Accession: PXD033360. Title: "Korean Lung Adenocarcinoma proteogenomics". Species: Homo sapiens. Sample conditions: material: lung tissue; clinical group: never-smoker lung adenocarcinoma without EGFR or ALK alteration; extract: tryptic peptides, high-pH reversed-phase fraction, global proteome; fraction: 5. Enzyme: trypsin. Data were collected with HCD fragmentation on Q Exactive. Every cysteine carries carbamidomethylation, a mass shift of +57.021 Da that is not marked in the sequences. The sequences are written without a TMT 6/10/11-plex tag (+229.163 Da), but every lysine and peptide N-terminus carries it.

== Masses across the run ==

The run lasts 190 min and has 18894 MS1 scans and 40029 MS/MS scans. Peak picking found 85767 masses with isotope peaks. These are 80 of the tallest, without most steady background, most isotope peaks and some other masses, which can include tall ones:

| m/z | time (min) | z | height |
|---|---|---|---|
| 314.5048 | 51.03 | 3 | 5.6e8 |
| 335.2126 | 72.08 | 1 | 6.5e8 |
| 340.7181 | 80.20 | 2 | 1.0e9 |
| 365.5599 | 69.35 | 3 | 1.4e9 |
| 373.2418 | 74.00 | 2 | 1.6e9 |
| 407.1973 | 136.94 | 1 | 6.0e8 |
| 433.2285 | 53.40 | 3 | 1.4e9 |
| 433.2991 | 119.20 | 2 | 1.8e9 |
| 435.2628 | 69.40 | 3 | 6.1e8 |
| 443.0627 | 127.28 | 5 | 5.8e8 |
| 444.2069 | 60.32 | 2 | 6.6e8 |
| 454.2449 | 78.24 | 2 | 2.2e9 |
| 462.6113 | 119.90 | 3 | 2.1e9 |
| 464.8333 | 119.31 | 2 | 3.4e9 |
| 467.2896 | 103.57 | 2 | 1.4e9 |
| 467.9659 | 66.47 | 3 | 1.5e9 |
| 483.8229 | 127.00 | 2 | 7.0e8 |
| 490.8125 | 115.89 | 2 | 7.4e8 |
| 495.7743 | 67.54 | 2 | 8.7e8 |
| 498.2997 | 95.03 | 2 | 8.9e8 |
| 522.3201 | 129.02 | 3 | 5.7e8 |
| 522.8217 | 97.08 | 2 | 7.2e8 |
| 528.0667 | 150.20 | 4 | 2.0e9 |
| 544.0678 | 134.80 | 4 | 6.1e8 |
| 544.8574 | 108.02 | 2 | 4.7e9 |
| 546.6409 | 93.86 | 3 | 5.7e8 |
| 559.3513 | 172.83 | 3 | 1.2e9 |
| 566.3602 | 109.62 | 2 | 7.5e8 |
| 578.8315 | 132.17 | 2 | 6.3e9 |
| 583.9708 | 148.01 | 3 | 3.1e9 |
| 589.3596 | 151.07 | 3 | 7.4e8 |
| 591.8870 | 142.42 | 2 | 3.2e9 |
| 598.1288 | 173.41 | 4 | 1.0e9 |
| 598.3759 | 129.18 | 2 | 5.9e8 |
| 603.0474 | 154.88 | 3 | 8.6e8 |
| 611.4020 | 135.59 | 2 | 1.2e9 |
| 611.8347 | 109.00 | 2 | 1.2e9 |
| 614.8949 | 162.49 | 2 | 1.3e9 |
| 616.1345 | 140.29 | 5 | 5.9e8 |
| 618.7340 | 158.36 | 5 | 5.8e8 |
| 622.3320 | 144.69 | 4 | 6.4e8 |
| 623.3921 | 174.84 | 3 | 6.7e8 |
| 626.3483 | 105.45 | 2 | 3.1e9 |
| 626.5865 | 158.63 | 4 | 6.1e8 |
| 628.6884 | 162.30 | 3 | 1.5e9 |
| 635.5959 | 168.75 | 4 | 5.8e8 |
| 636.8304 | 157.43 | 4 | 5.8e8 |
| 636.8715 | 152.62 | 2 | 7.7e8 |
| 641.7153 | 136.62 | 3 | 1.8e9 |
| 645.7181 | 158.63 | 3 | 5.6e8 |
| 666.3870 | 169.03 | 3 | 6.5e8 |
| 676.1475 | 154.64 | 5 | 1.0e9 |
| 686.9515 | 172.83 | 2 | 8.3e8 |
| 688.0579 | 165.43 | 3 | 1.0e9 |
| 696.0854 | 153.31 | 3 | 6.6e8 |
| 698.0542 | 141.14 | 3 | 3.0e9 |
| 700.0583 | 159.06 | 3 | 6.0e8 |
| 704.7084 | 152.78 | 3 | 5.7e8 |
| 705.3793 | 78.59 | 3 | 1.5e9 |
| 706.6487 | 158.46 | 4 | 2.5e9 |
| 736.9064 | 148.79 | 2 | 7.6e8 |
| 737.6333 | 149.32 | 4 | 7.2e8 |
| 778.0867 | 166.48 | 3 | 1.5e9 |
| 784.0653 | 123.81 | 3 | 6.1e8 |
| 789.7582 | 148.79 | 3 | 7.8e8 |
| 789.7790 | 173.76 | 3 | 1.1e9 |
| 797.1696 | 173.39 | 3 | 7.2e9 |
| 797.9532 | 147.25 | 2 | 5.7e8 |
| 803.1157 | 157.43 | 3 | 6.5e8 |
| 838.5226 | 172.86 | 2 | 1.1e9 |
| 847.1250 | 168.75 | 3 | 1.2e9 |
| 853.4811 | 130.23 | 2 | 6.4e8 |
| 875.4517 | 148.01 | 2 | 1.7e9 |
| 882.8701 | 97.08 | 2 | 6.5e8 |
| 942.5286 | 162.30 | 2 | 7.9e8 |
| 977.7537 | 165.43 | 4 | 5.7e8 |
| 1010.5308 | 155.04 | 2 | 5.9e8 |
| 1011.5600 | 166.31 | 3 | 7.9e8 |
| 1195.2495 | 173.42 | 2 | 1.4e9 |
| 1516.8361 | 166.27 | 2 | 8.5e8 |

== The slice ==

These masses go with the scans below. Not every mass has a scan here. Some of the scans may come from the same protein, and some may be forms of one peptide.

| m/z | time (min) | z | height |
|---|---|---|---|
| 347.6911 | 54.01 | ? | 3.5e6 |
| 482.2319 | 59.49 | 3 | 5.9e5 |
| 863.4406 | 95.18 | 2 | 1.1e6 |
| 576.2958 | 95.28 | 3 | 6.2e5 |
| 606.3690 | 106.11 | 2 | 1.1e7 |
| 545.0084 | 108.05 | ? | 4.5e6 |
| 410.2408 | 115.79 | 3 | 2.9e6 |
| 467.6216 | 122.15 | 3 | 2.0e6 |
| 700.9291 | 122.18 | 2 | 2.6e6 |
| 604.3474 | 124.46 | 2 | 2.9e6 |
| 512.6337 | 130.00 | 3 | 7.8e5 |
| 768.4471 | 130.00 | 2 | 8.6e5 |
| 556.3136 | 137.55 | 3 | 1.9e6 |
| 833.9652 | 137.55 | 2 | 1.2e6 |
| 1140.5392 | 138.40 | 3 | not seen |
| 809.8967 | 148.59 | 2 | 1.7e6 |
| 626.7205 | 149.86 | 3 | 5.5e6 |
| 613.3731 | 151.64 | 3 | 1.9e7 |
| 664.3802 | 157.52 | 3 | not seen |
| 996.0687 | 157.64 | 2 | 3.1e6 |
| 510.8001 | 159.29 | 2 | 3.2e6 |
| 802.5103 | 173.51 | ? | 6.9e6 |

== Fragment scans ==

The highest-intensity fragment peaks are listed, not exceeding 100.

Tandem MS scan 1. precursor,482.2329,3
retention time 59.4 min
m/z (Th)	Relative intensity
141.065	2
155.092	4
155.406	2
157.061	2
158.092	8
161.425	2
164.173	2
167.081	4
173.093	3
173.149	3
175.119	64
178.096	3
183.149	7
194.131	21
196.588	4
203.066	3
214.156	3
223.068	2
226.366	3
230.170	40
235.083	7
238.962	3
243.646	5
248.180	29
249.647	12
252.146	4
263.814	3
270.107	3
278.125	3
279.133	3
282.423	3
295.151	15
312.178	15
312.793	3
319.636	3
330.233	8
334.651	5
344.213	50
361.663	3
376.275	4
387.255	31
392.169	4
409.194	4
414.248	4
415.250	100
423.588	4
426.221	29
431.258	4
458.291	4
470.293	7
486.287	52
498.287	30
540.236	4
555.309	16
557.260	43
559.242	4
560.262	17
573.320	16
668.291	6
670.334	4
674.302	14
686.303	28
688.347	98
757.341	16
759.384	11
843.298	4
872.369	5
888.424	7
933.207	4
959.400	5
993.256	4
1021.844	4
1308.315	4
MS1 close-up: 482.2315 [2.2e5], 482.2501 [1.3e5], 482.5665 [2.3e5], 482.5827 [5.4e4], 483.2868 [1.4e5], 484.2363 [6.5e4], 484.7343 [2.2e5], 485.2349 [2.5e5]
Peak labels: [(158.09, "y1-17"), (175.12, "y1"), (203.07, "internal SD"), (230.17, "intact tag"), (279.13, "y4^2+"), (295.15, "y2-17"), (312.18, "y2"), (334.65, "y5-18^2+"), (344.21, "b1"), (387.26, "a2"), (409.19, "y3-17"), (415.25, "b2"), (426.22, "y3"), (458.29, "a3"), (486.29, "b3"), (540.24, "y4-17"), (555.31, "b4-18"), (557.26, "y4"), (573.32, "b4"), (668.29, "y5-18"), (670.33, "b5-18"), (686.30, "y5"), (688.35, "b5"), (757.34, "y6"), (759.38, "b6"), (872.37, "y7"), (888.42, "b7"), (959.40, "y8")]
Leading candidate: NAASDAEMNHR [high]
Protein: A-kinase anchor protein 13 (AKAP13, Q12802)

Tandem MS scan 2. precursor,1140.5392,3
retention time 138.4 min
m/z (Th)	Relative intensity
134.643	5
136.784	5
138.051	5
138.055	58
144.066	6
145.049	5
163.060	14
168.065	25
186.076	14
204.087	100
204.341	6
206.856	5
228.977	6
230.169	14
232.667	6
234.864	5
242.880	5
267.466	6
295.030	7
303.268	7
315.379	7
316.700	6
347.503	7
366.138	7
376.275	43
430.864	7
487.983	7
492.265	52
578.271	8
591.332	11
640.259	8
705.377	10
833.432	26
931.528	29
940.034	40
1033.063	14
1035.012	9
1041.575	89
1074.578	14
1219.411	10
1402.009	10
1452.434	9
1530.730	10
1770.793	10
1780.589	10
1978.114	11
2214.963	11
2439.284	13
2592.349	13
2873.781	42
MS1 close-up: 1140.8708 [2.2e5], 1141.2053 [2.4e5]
Peak labels: [(138.06, "HexNAc fragment"), (144.07, "HexNAc fragment"), (168.07, "HexNAc-2H2O"), (186.08, "HexNAc-H2O"), (204.09, "HexNAc"), (230.17, "intact tag"), (366.14, "HexHexNAc"), (376.28, "y1"), (492.27, "b2"), (591.33, "b3"), (705.38, "b4"), (833.43, "b5"), (940.03, "Y0^2+"), (1041.58, "Y1^2+"), (1074.58, "b7")]
Leading candidate: FDVNQLQN(HexNAc2Hex7)TTIK [fairly high]
Protein: Angiotensin-converting enzyme (ACE, P12821)

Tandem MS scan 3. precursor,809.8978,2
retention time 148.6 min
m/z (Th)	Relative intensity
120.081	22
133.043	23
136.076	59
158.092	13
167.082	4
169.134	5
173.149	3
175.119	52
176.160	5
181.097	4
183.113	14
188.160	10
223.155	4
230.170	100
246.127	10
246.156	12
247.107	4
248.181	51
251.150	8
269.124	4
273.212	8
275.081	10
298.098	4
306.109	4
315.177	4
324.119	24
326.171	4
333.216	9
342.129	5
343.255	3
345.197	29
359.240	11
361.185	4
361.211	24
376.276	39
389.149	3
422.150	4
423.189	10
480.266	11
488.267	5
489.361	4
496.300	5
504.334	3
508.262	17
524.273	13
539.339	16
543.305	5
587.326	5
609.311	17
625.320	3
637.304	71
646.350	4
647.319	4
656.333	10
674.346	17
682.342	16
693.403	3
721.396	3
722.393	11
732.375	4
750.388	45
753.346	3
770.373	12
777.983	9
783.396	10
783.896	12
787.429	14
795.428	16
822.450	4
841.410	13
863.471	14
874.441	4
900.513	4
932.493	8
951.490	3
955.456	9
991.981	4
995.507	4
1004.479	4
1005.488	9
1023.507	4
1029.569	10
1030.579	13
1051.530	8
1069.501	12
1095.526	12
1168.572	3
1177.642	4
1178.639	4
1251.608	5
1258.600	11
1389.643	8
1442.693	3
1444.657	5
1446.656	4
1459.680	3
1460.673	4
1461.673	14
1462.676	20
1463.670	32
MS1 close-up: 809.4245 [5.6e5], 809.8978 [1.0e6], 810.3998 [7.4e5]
Peak labels: [(120.08, "imm. F"), (133.04, "imm. C(cam)"), (136.08, "imm. Y"), (158.09, "y1-17"), (175.12, "y1"), (230.17, "intact tag"), (333.22, "a1"), (361.19, "internal NFV"), (361.21, "b1"), (422.15, "internal CNF"), (524.27, "b2"), (625.32, "b3"), (647.32, "y5-17"), (682.34, "b4"), (795.43, "b5"), (955.46, "b6"), (1069.50, "b7"), (1095.53, "y9")]
Leading candidate: MYTGLCNFVER [high]
Protein: Metalloproteinase inhibitor 3 (TIMP3, P35625)

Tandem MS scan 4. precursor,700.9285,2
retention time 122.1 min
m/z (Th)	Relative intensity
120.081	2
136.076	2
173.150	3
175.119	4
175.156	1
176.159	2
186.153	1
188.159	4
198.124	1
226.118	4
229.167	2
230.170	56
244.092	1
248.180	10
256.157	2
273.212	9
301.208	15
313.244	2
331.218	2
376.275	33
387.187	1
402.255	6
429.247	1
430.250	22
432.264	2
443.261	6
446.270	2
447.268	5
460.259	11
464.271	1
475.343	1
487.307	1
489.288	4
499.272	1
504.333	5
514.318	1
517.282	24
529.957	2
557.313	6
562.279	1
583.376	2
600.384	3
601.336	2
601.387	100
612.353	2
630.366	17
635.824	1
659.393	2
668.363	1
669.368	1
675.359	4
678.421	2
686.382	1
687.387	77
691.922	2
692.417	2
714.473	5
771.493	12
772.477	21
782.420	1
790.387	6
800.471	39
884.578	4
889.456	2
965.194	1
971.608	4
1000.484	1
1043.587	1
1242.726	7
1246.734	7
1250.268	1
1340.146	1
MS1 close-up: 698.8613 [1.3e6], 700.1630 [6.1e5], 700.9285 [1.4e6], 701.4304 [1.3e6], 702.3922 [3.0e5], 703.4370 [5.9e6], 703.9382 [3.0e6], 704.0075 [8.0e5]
Peak labels: [(198.12, "internal PQ-28"), (226.12, "internal PQ"), (230.17, "intact tag"), (273.21, "a1"), (301.21, "b1"), (376.28, "y1"), (387.19, "internal ESLG"), (402.26, "a2"), (430.25, "b2"), (487.31, "y2-17"), (489.29, "a3"), (499.27, "b3-18"), (504.33, "y2"), (517.28, "b3"), (583.38, "y3-18"), (601.39, "y3"), (612.35, "b4-18"), (630.37, "b4"), (659.39, "a5"), (687.39, "b5"), (691.92, "p-18^2+"), (692.42, "p-17^2+"), (714.47, "y4"), (771.49, "y5"), (772.48, "a6"), (800.47, "b6"), (884.58, "y6"), (971.61, "y7")]
Leading candidate: AESLGIPQK [high]
Protein: Phosphatidylinositol 3,4,5-trisphosphate 5-phosphatase 1 (INPP5D, Q92835)

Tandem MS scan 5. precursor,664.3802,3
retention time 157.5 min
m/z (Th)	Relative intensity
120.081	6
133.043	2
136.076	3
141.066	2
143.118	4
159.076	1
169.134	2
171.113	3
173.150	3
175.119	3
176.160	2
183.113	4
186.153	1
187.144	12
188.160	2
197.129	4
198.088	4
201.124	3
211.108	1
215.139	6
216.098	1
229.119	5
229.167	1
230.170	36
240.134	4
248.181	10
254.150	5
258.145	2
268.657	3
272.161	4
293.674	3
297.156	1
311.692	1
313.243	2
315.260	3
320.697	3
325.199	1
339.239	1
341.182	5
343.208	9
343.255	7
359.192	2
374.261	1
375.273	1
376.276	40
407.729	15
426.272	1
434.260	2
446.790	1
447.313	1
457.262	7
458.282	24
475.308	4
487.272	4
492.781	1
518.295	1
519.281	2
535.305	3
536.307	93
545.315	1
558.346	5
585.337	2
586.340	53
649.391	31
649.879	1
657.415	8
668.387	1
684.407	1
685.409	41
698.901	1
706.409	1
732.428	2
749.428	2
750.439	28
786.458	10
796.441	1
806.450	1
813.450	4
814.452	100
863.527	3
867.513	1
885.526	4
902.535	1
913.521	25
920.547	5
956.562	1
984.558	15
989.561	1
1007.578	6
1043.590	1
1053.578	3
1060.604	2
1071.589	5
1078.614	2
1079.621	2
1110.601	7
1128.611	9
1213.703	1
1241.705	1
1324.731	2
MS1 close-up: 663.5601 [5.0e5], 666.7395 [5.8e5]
Peak labels: [(133.04, "imm. C(cam)"), (141.07, "internal AS-18"), (143.12, "internal VA-28"), (159.08, "internal AS"), (171.11, "internal VA"), (187.14, "internal LT-28"), (197.13, "internal LT-18"), (198.09, "internal ASG-18"), (201.12, "internal VE-28"), (211.11, "internal VE-18"), (215.14, "internal LT"), (216.10, "internal ASG"), (229.12, "internal VE"), (230.17, "intact tag"), (240.13, "internal VAS-18"), (254.15, "internal GLT-18"), (258.15, "internal VAS"), (268.66, "y2^2+"), (272.16, "internal GLT"), (315.26, "a1"), (325.20, "y3^2+"), (343.26, "b1"), (359.19, "internal SGLT"), (376.28, "y1"), (458.28, "b2"), (518.30, "y2-18"), (519.28, "y2-17"), (536.31, "y2"), (558.35, "a3"), (586.34, "b3"), (649.39, "y3"), (657.42, "a4"), (668.39, "b4-17"), (685.41, "b4"), (732.43, "y4-18"), (750.44, "y4"), (786.46, "a5"), (796.44, "b5-18"), (814.45, "b5"), (863.53, "y5"), (885.53, "a6"), (902.54, "y6-18"), (913.52, "b6"), (920.55, "y6"), (956.56, "a7"), (984.56, "b7"), (989.56, "y7-18"), (1007.58, "y7"), (1043.59, "a8"), (1053.58, "b8-18"), (1060.60, "y8-18"), (1071.59, "b8"), (1078.61, "y8"), (1079.62, "y8 isotope"), (1110.60, "b9-18"), (1128.61, "b9"), (1213.70, "a10"), (1241.71, "b10"), (1324.73, "b11-18")]
Leading candidate: LDQVEVASGLTLCK [high]
Protein: Cathepsin D (CTSD, P07339)

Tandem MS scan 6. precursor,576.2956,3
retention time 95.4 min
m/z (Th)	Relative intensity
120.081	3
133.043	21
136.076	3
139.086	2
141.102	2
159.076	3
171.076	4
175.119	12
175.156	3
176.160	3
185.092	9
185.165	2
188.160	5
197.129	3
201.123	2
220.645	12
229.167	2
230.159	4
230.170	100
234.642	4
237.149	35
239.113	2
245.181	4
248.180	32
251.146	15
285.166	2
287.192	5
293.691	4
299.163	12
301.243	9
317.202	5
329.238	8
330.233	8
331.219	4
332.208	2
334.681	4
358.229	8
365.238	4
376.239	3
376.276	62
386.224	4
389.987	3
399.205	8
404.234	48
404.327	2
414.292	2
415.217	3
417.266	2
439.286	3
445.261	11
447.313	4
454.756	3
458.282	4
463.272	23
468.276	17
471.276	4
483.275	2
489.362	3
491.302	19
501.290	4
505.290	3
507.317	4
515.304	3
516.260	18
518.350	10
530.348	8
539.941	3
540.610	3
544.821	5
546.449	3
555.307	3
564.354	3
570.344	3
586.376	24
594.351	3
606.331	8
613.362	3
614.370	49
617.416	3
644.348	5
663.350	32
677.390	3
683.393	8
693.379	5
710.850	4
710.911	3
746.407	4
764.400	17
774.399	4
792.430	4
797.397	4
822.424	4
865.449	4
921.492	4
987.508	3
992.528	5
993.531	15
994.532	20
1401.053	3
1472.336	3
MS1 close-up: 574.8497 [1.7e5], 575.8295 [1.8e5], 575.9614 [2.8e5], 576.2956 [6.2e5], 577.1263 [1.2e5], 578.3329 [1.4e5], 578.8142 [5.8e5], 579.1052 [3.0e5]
Peak labels: [(133.04, "imm. C(cam)"), (230.17, "intact tag"), (237.15, "y2-18^2+"), (317.20, "b1"), (376.24, "a2"), (376.28, "y1"), (386.22, "b2-18"), (404.23, "b2"), (483.28, "b3-18"), (491.30, "y2"), (501.29, "b3"), (586.38, "a4"), (606.33, "y3"), (614.37, "b4"), (663.35, "y4"), (746.41, "a5"), (764.40, "y5"), (774.40, "b5"), (865.45, "y6")]
Leading candidate: SSPICSTTGDDK via the M+1 peak [high]
Protein: A-kinase anchor protein 13 (AKAP13, Q12802)

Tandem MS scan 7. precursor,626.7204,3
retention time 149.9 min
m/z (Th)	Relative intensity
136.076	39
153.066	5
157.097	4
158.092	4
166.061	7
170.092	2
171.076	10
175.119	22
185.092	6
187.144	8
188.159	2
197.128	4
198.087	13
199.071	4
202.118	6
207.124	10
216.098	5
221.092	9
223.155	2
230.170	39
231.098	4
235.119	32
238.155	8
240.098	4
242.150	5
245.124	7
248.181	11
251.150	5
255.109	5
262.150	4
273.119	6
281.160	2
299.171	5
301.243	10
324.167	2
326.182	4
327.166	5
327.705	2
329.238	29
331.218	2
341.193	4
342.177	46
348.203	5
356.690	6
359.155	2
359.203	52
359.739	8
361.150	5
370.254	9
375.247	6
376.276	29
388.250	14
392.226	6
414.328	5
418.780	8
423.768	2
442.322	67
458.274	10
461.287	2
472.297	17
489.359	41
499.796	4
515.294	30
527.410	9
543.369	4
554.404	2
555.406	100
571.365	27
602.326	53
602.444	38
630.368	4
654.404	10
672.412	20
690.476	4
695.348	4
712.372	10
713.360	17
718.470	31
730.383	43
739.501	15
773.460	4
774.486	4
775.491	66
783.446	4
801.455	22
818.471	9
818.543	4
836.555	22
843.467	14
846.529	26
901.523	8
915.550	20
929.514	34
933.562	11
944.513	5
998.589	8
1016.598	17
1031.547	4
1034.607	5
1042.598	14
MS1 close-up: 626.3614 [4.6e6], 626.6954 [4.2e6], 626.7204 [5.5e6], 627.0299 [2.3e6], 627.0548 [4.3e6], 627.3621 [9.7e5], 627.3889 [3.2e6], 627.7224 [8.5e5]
Peak labels: [(230.17, "intact tag"), (331.22, "a1"), (348.20, "internal LPH"), (359.16, "internal TQ(deam)Q"), (370.25, "y4^2+"), (376.28, "y1"), (418.78, "y5^2+"), (461.29, "internal LPHL"), (472.30, "b2"), (489.36, "y2"), (543.37, "a3"), (571.37, "b3"), (602.44, "y3"), (654.40, "y9^2+"), (672.41, "b4"), (739.50, "y4"), (773.46, "a5"), (783.45, "b5-18"), (801.46, "b5"), (836.56, "y5"), (901.52, "a6"), (929.51, "b6"), (1042.60, "b7")]
Leading candidate: ELVTQ(deam)QLPHLLK [high]
Protein: Protein S100-A13 (S100A13, Q99584)

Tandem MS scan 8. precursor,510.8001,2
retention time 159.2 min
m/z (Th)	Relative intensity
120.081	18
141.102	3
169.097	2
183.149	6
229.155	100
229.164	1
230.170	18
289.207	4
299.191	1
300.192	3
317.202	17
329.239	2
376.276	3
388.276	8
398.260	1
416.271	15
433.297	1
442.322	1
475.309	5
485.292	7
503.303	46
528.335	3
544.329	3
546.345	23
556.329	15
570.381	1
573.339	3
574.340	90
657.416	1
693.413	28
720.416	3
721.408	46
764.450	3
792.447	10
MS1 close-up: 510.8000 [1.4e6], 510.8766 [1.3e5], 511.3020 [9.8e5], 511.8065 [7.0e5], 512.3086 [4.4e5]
Peak labels: [(120.08, "imm. F"), (141.10, "internal AP-28"), (169.10, "internal AP"), (229.16, "y2"), (230.17, "intact tag"), (289.21, "a1"), (300.19, "y3"), (317.20, "b1"), (388.28, "a2"), (398.26, "b2-18"), (416.27, "b2"), (475.31, "a3"), (485.29, "b3-18"), (503.30, "b3"), (546.35, "a4"), (556.33, "b4-18"), (574.34, "b4"), (693.41, "a5"), (721.41, "b5"), (764.45, "a6"), (792.45, "b6")]
Leading candidate: SVSAFAPI [high]
Protein: S-formylglutathione hydrolase (ESD, P10768)

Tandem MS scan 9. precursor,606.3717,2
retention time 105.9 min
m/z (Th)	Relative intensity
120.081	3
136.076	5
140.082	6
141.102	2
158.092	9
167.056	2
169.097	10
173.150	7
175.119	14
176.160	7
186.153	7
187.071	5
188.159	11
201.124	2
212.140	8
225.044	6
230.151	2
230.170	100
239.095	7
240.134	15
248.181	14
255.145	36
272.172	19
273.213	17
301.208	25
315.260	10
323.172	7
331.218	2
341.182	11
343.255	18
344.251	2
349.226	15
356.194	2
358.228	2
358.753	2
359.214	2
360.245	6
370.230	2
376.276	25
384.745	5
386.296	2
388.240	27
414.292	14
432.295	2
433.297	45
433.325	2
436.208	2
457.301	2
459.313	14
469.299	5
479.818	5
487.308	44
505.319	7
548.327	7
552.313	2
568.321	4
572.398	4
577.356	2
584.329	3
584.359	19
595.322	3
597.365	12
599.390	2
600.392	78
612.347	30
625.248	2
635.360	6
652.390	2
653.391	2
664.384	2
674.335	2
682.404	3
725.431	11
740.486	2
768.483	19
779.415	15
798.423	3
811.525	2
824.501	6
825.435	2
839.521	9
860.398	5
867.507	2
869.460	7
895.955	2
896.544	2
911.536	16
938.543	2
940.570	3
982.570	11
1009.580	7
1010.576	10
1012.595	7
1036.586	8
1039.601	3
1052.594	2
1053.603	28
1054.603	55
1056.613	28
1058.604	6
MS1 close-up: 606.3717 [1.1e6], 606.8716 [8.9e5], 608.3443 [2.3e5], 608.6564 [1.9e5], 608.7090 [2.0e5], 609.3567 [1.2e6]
Peak labels: [(158.09, "y1-17"), (175.12, "y1"), (230.17, "intact tag"), (240.13, "internal PAA"), (255.15, "y2-17"), (272.17, "y2"), (273.21, "a1"), (301.21, "b1"), (341.18, "internal PAAT"), (356.19, "y3-17"), (360.25, "a2"), (370.23, "b2-18"), (388.24, "b2"), (459.31, "a3"), (469.30, "b3-18"), (487.31, "b3"), (572.40, "a4"), (595.32, "y6-17"), (597.37, "p-18^2+"), (600.39, "b4"), (612.35, "y6"), (725.43, "y7"), (740.49, "a6"), (768.48, "b6"), (811.53, "a7"), (824.50, "y8"), (839.52, "b7"), (911.54, "y9"), (940.57, "b8")]
Leading candidate: ASVLPAATPR [high]
Protein: cAMP-dependent protein kinase type II-alpha regulatory subunit (PRKAR2A, P13861)

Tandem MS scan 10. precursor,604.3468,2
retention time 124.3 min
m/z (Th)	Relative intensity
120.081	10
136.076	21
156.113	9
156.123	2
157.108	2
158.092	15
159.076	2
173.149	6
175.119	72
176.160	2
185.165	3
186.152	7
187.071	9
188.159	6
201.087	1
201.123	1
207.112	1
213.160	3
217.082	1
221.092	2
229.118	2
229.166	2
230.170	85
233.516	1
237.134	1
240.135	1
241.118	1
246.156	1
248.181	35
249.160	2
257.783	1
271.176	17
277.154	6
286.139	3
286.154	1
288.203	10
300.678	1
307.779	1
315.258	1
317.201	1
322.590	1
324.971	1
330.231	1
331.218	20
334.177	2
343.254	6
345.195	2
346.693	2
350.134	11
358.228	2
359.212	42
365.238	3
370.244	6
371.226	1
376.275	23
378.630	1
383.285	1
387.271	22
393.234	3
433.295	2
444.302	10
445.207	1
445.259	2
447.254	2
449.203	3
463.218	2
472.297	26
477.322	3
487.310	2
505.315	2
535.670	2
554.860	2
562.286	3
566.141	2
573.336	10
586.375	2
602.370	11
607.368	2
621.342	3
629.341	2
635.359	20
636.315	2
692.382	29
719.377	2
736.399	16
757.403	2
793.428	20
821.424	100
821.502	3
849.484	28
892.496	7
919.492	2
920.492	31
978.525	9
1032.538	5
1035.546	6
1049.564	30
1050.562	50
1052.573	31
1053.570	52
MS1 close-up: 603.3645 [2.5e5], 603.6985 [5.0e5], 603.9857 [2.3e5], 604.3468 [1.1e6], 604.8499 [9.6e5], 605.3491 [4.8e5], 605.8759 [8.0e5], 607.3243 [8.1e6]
Peak labels: [(136.08, "imm. Y"), (157.11, "y1-18"), (158.09, "y1-17"), (159.08, "internal GE-28"), (175.12, "y1"), (185.17, "internal VI-28"), (187.07, "internal GE"), (201.12, "internal EV-28"), (213.16, "internal VI"), (221.09, "internal YG"), (229.12, "internal EV"), (230.17, "intact tag"), (249.16, "internal LY-28"), (271.18, "y2-17"), (277.15, "internal LY"), (286.14, "internal GEV"), (288.20, "y2"), (331.22, "a1"), (334.18, "internal LYG"), (350.13, "internal YGE"), (359.21, "b1"), (370.24, "y3-17"), (387.27, "y3"), (444.30, "a2"), (449.20, "internal YGEV"), (463.22, "internal LYGE"), (472.30, "b2"), (573.34, "y5"), (607.37, "a3"), (635.36, "b3"), (692.38, "b4"), (719.38, "y6-17"), (736.40, "y6"), (793.43, "a5"), (821.42, "b5"), (849.48, "y7"), (892.50, "a6"), (920.49, "b6")]
Leading candidate: ELYGEVIR [high]
Protein: Phosphatidylinositol 3,4,5-trisphosphate 5-phosphatase 1 (INPP5D, Q92835)

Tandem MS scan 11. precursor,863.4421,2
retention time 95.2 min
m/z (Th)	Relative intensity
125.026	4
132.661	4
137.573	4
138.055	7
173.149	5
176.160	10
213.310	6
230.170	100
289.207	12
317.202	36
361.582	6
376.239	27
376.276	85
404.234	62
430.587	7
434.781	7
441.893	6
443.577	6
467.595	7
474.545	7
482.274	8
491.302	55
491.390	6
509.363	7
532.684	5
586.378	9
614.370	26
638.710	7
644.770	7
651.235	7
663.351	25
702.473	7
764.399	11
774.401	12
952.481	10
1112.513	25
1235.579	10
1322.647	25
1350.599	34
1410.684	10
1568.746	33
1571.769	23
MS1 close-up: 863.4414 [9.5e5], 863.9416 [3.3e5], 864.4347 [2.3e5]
Peak labels: [(230.17, "intact tag"), (289.21, "a1"), (317.20, "b1"), (376.24, "a2"), (376.28, "y1"), (404.23, "b2"), (491.30, "y2"), (586.38, "a4"), (614.37, "b4"), (663.35, "y4"), (764.40, "y5"), (774.40, "b5"), (952.48, "y7"), (1112.51, "y8"), (1235.58, "b10"), (1322.65, "y10"), (1350.60, "b11")]
Leading candidate: SSPICSTTGDDK [high]
Protein: A-kinase anchor protein 13 (AKAP13, Q12802)

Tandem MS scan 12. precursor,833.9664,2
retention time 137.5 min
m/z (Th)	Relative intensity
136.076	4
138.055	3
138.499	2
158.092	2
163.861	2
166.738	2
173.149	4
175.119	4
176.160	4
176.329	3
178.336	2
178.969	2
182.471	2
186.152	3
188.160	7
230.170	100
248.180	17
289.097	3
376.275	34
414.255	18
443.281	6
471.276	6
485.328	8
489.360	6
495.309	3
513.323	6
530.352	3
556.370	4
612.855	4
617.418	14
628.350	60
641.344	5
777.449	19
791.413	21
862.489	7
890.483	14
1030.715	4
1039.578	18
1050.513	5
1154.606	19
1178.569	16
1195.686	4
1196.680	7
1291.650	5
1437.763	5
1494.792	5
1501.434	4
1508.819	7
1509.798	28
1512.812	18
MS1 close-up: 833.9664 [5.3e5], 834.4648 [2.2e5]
Peak labels: [(136.08, "imm. Y"), (230.17, "intact tag"), (289.10, "internal CQ"), (376.28, "y1"), (414.26, "b2"), (485.33, "a3"), (489.36, "y2"), (495.31, "b3-18"), (513.32, "b3"), (617.42, "y3"), (628.35, "b4"), (777.45, "y4"), (791.41, "b5"), (862.49, "a6"), (890.48, "b6"), (1039.58, "y6"), (1050.51, "b7"), (1154.61, "y7"), (1178.57, "b8"), (1291.65, "b9")]
Leading candidate: PSVDYVCQLK [high]
Protein: Glutathione S-transferase LANCL1 (LANCL1, O43813)

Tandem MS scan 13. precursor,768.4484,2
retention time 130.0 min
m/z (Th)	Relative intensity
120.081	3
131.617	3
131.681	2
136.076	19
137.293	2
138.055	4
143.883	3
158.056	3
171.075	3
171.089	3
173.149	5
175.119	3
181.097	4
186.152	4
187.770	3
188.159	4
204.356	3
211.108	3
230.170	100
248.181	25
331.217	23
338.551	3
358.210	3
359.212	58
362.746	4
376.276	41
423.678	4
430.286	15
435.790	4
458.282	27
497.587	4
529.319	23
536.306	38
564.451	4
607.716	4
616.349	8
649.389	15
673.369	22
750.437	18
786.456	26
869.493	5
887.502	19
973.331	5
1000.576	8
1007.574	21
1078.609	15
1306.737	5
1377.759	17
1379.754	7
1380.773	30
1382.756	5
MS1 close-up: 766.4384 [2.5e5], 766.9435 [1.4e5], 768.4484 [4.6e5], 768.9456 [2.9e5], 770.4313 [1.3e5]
Against scan 5, the neutral mass is about 455.24 Da lighter. Shared peaks include that scan's y1, y2, y3, y4, y7 and y8. Shifted by that mass: scan 5's b5 to 359.21 (b1 here), b6 to 458.28 (b2 here), b7 to 529.32 (b3 here), b8 to 616.35 (b4 here), b9 to 673.37 (b5 here).
Peak labels: [(230.17, "intact tag"), (331.22, "a1"), (359.21, "b1"), (376.28, "y1"), (430.29, "a2"), (458.28, "b2"), (529.32, "b3"), (536.31, "y2"), (616.35, "b4"), (649.39, "y3"), (673.37, "b5"), (750.44, "y4"), (786.46, "b6"), (869.49, "b7-18"), (887.50, "b7"), (1007.57, "y7"), (1078.61, "y8")]
Leading candidate: EVASGLTLCK [high]
Protein: Cathepsin D (CTSD, P07339)

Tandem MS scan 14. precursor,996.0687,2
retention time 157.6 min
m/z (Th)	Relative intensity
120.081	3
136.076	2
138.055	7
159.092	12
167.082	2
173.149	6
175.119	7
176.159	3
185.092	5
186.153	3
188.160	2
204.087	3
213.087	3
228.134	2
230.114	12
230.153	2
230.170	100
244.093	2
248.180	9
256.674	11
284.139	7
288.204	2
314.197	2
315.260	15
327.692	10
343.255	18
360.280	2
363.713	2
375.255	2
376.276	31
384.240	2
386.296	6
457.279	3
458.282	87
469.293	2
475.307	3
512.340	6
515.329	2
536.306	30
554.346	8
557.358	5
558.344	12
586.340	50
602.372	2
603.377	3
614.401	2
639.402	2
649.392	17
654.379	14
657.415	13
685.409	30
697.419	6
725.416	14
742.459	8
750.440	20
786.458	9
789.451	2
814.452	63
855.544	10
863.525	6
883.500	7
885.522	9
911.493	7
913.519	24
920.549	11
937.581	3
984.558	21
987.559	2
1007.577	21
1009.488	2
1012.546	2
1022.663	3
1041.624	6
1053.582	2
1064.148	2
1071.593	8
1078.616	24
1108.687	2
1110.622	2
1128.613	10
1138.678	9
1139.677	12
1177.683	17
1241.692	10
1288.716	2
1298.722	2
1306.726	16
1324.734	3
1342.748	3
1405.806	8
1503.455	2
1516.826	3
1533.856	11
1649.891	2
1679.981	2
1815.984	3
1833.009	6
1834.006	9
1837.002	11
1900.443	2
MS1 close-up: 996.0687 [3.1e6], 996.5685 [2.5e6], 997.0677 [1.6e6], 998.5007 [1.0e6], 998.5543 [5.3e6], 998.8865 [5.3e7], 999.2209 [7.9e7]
The same neutral mass as scan 5, at another charge and at about the same time. The peaks in common include scan 5's y1, y2, y3, y4, y5, y6, y7 and y8.
Peak labels: [(228.13, "internal QV"), (230.17, "intact tag"), (244.09, "internal DQ"), (315.26, "a1"), (343.26, "b1"), (376.28, "y1"), (458.28, "b2"), (536.31, "y2"), (558.34, "a3"), (586.34, "b3"), (649.39, "y3"), (657.42, "a4"), (685.41, "b4"), (750.44, "y4"), (786.46, "a5"), (814.45, "b5"), (863.53, "y5"), (885.52, "a6"), (913.52, "b6"), (920.55, "y6"), (984.56, "b7"), (987.56, "p-17^2+"), (1007.58, "y7"), (1053.58, "b8-18"), (1071.59, "b8"), (1078.62, "y8"), (1128.61, "b9"), (1177.68, "y9"), (1241.69, "b10"), (1288.72, "y10-18"), (1306.73, "y10"), (1324.73, "b11-18"), (1342.75, "b11"), (1405.81, "y11"), (1516.83, "y12-17"), (1533.86, "y12")]
Leading candidate: LDQVEVASGLTLCK [high]
Protein: Cathepsin D (CTSD, P07339)

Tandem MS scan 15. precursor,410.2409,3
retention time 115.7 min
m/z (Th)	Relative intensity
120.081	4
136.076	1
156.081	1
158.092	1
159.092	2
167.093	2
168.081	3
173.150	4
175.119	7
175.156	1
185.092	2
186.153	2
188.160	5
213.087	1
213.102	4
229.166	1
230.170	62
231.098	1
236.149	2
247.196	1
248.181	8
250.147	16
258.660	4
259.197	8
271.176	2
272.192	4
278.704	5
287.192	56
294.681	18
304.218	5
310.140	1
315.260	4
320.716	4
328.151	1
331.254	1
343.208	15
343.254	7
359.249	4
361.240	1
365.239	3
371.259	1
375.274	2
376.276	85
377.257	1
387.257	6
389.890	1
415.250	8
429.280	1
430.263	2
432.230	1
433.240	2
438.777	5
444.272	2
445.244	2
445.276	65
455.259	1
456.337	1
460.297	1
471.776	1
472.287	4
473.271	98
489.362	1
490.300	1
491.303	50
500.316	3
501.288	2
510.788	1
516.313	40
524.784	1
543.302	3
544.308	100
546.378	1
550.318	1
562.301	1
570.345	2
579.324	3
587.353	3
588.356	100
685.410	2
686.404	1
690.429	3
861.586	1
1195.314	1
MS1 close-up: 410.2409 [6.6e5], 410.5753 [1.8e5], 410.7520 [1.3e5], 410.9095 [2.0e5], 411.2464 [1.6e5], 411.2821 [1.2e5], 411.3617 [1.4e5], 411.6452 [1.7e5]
Peak labels: [(159.09, "imm. W"), (185.09, "internal PD-28"), (213.09, "internal PD"), (230.17, "intact tag"), (259.20, "a1"), (287.19, "b1"), (294.68, "y3^2+"), (310.14, "internal PPD"), (343.21, "y4^2+"), (359.25, "y1-17"), (376.28, "y1"), (445.28, "a2"), (455.26, "b2-18"), (473.27, "b2"), (491.30, "y2"), (516.31, "a3"), (544.31, "b3"), (570.35, "y3-18"), (588.36, "y3"), (685.41, "y4")]
Leading candidate: GWAPPDK [high]
Protein: Metalloproteinase inhibitor 3 (TIMP3, P35625)

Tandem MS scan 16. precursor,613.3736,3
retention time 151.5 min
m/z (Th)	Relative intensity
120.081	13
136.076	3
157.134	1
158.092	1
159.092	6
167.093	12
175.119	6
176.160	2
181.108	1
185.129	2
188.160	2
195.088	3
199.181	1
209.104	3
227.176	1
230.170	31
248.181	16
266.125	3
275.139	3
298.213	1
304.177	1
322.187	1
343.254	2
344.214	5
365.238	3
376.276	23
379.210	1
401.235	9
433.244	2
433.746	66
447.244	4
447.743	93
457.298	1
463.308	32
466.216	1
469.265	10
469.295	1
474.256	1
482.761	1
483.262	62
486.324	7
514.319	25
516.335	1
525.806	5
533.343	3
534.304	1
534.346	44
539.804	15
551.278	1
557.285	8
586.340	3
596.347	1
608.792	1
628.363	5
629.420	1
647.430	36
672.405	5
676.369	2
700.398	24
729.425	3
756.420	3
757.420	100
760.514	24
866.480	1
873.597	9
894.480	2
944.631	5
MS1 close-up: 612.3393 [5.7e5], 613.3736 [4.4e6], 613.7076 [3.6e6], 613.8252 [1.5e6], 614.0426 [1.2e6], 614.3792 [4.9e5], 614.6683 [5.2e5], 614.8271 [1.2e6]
Peak labels: [(157.13, "internal AL-28"), (159.09, "imm. W"), (167.09, "internal GH-28"), (181.11, "internal HA-28"), (185.13, "internal AL"), (195.09, "internal GH"), (199.18, "internal LL-28"), (209.10, "internal HA"), (227.18, "internal LL"), (230.17, "intact tag"), (266.13, "internal GHA"), (298.21, "internal ALL"), (322.19, "internal HAL"), (344.21, "b1"), (376.28, "y1"), (379.21, "internal GHAL"), (401.24, "b2"), (447.74, "b6^2+"), (463.31, "y2"), (474.26, "b7-18^2+"), (483.26, "b7^2+"), (486.32, "a3"), (514.32, "b3"), (516.34, "y3-18"), (534.35, "y3"), (539.80, "b8^2+"), (596.35, "b9^2+"), (629.42, "y4-18"), (647.43, "y4"), (672.41, "a4"), (700.40, "b4"), (729.43, "a5"), (757.42, "b5"), (760.51, "y5"), (866.48, "a6"), (873.60, "y6"), (894.48, "b6"), (944.63, "y7")]
Leading candidate: NGLWGHALLLASK [high]
Protein: Protein transport protein Sec16A (SEC16A, O15027)

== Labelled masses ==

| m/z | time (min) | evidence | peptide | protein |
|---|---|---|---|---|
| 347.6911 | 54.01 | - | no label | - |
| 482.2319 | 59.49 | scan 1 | NAASDAEMNHR | AKAP13 |
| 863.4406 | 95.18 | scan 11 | SSPICSTTGDDK | AKAP13 |
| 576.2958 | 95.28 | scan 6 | SSPICSTTGDDK via the M+1 peak | AKAP13 |
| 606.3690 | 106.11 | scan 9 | ASVLPAATPR | PRKAR2A |
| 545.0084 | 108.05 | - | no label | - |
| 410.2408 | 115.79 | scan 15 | GWAPPDK | TIMP3 |
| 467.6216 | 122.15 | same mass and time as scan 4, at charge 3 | AESLGIPQK | INPP5D |
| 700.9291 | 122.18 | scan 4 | AESLGIPQK | INPP5D |
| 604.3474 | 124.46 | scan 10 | ELYGEVIR | INPP5D |
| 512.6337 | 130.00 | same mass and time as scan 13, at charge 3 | EVASGLTLCK | CTSD |
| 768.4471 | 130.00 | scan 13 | EVASGLTLCK | CTSD |
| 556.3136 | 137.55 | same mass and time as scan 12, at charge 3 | PSVDYVCQLK | LANCL1 |
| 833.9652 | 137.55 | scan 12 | PSVDYVCQLK | LANCL1 |
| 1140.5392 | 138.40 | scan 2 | FDVNQLQN(HexNAc2Hex7)TTIK | ACE |
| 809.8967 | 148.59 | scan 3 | MYTGLCNFVER | TIMP3 |
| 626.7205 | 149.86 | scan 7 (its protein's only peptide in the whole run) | ELVTQ(deam)QLPHLLK | S100A13 (rests on one peptide) |
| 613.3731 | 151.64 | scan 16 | NGLWGHALLLASK | SEC16A |
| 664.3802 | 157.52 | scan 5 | LDQVEVASGLTLCK | CTSD |
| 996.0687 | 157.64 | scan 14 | LDQVEVASGLTLCK | CTSD |
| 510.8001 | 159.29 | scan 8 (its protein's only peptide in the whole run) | SVSAFAPI | ESD (rests on one peptide) |
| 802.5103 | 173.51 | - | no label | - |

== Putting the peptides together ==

- Scans 1, 6 and 11: 2 peptides of A-kinase anchor protein 13 (AKAP13, Q12802). These scans cover residues 649-660 and 1571-1581 of its 2813 residues.
- Scans 3 and 15: 2 peptides of Metalloproteinase inhibitor 3 (TIMP3, P35625). These scans cover residues 113-123 and 197-203 of its 211 residues.
- Scans 4 and 10: 2 peptides of Phosphatidylinositol 3,4,5-trisphosphate 5-phosphatase 1 (INPP5D, Q92835). These scans cover residues 219-226 and 305-313 of its 1189 residues.
- Scans 5, 13 and 14: 2 peptides of Cathepsin D (CTSD, P07339). These scans cover residues 274-287 of its 412 residues.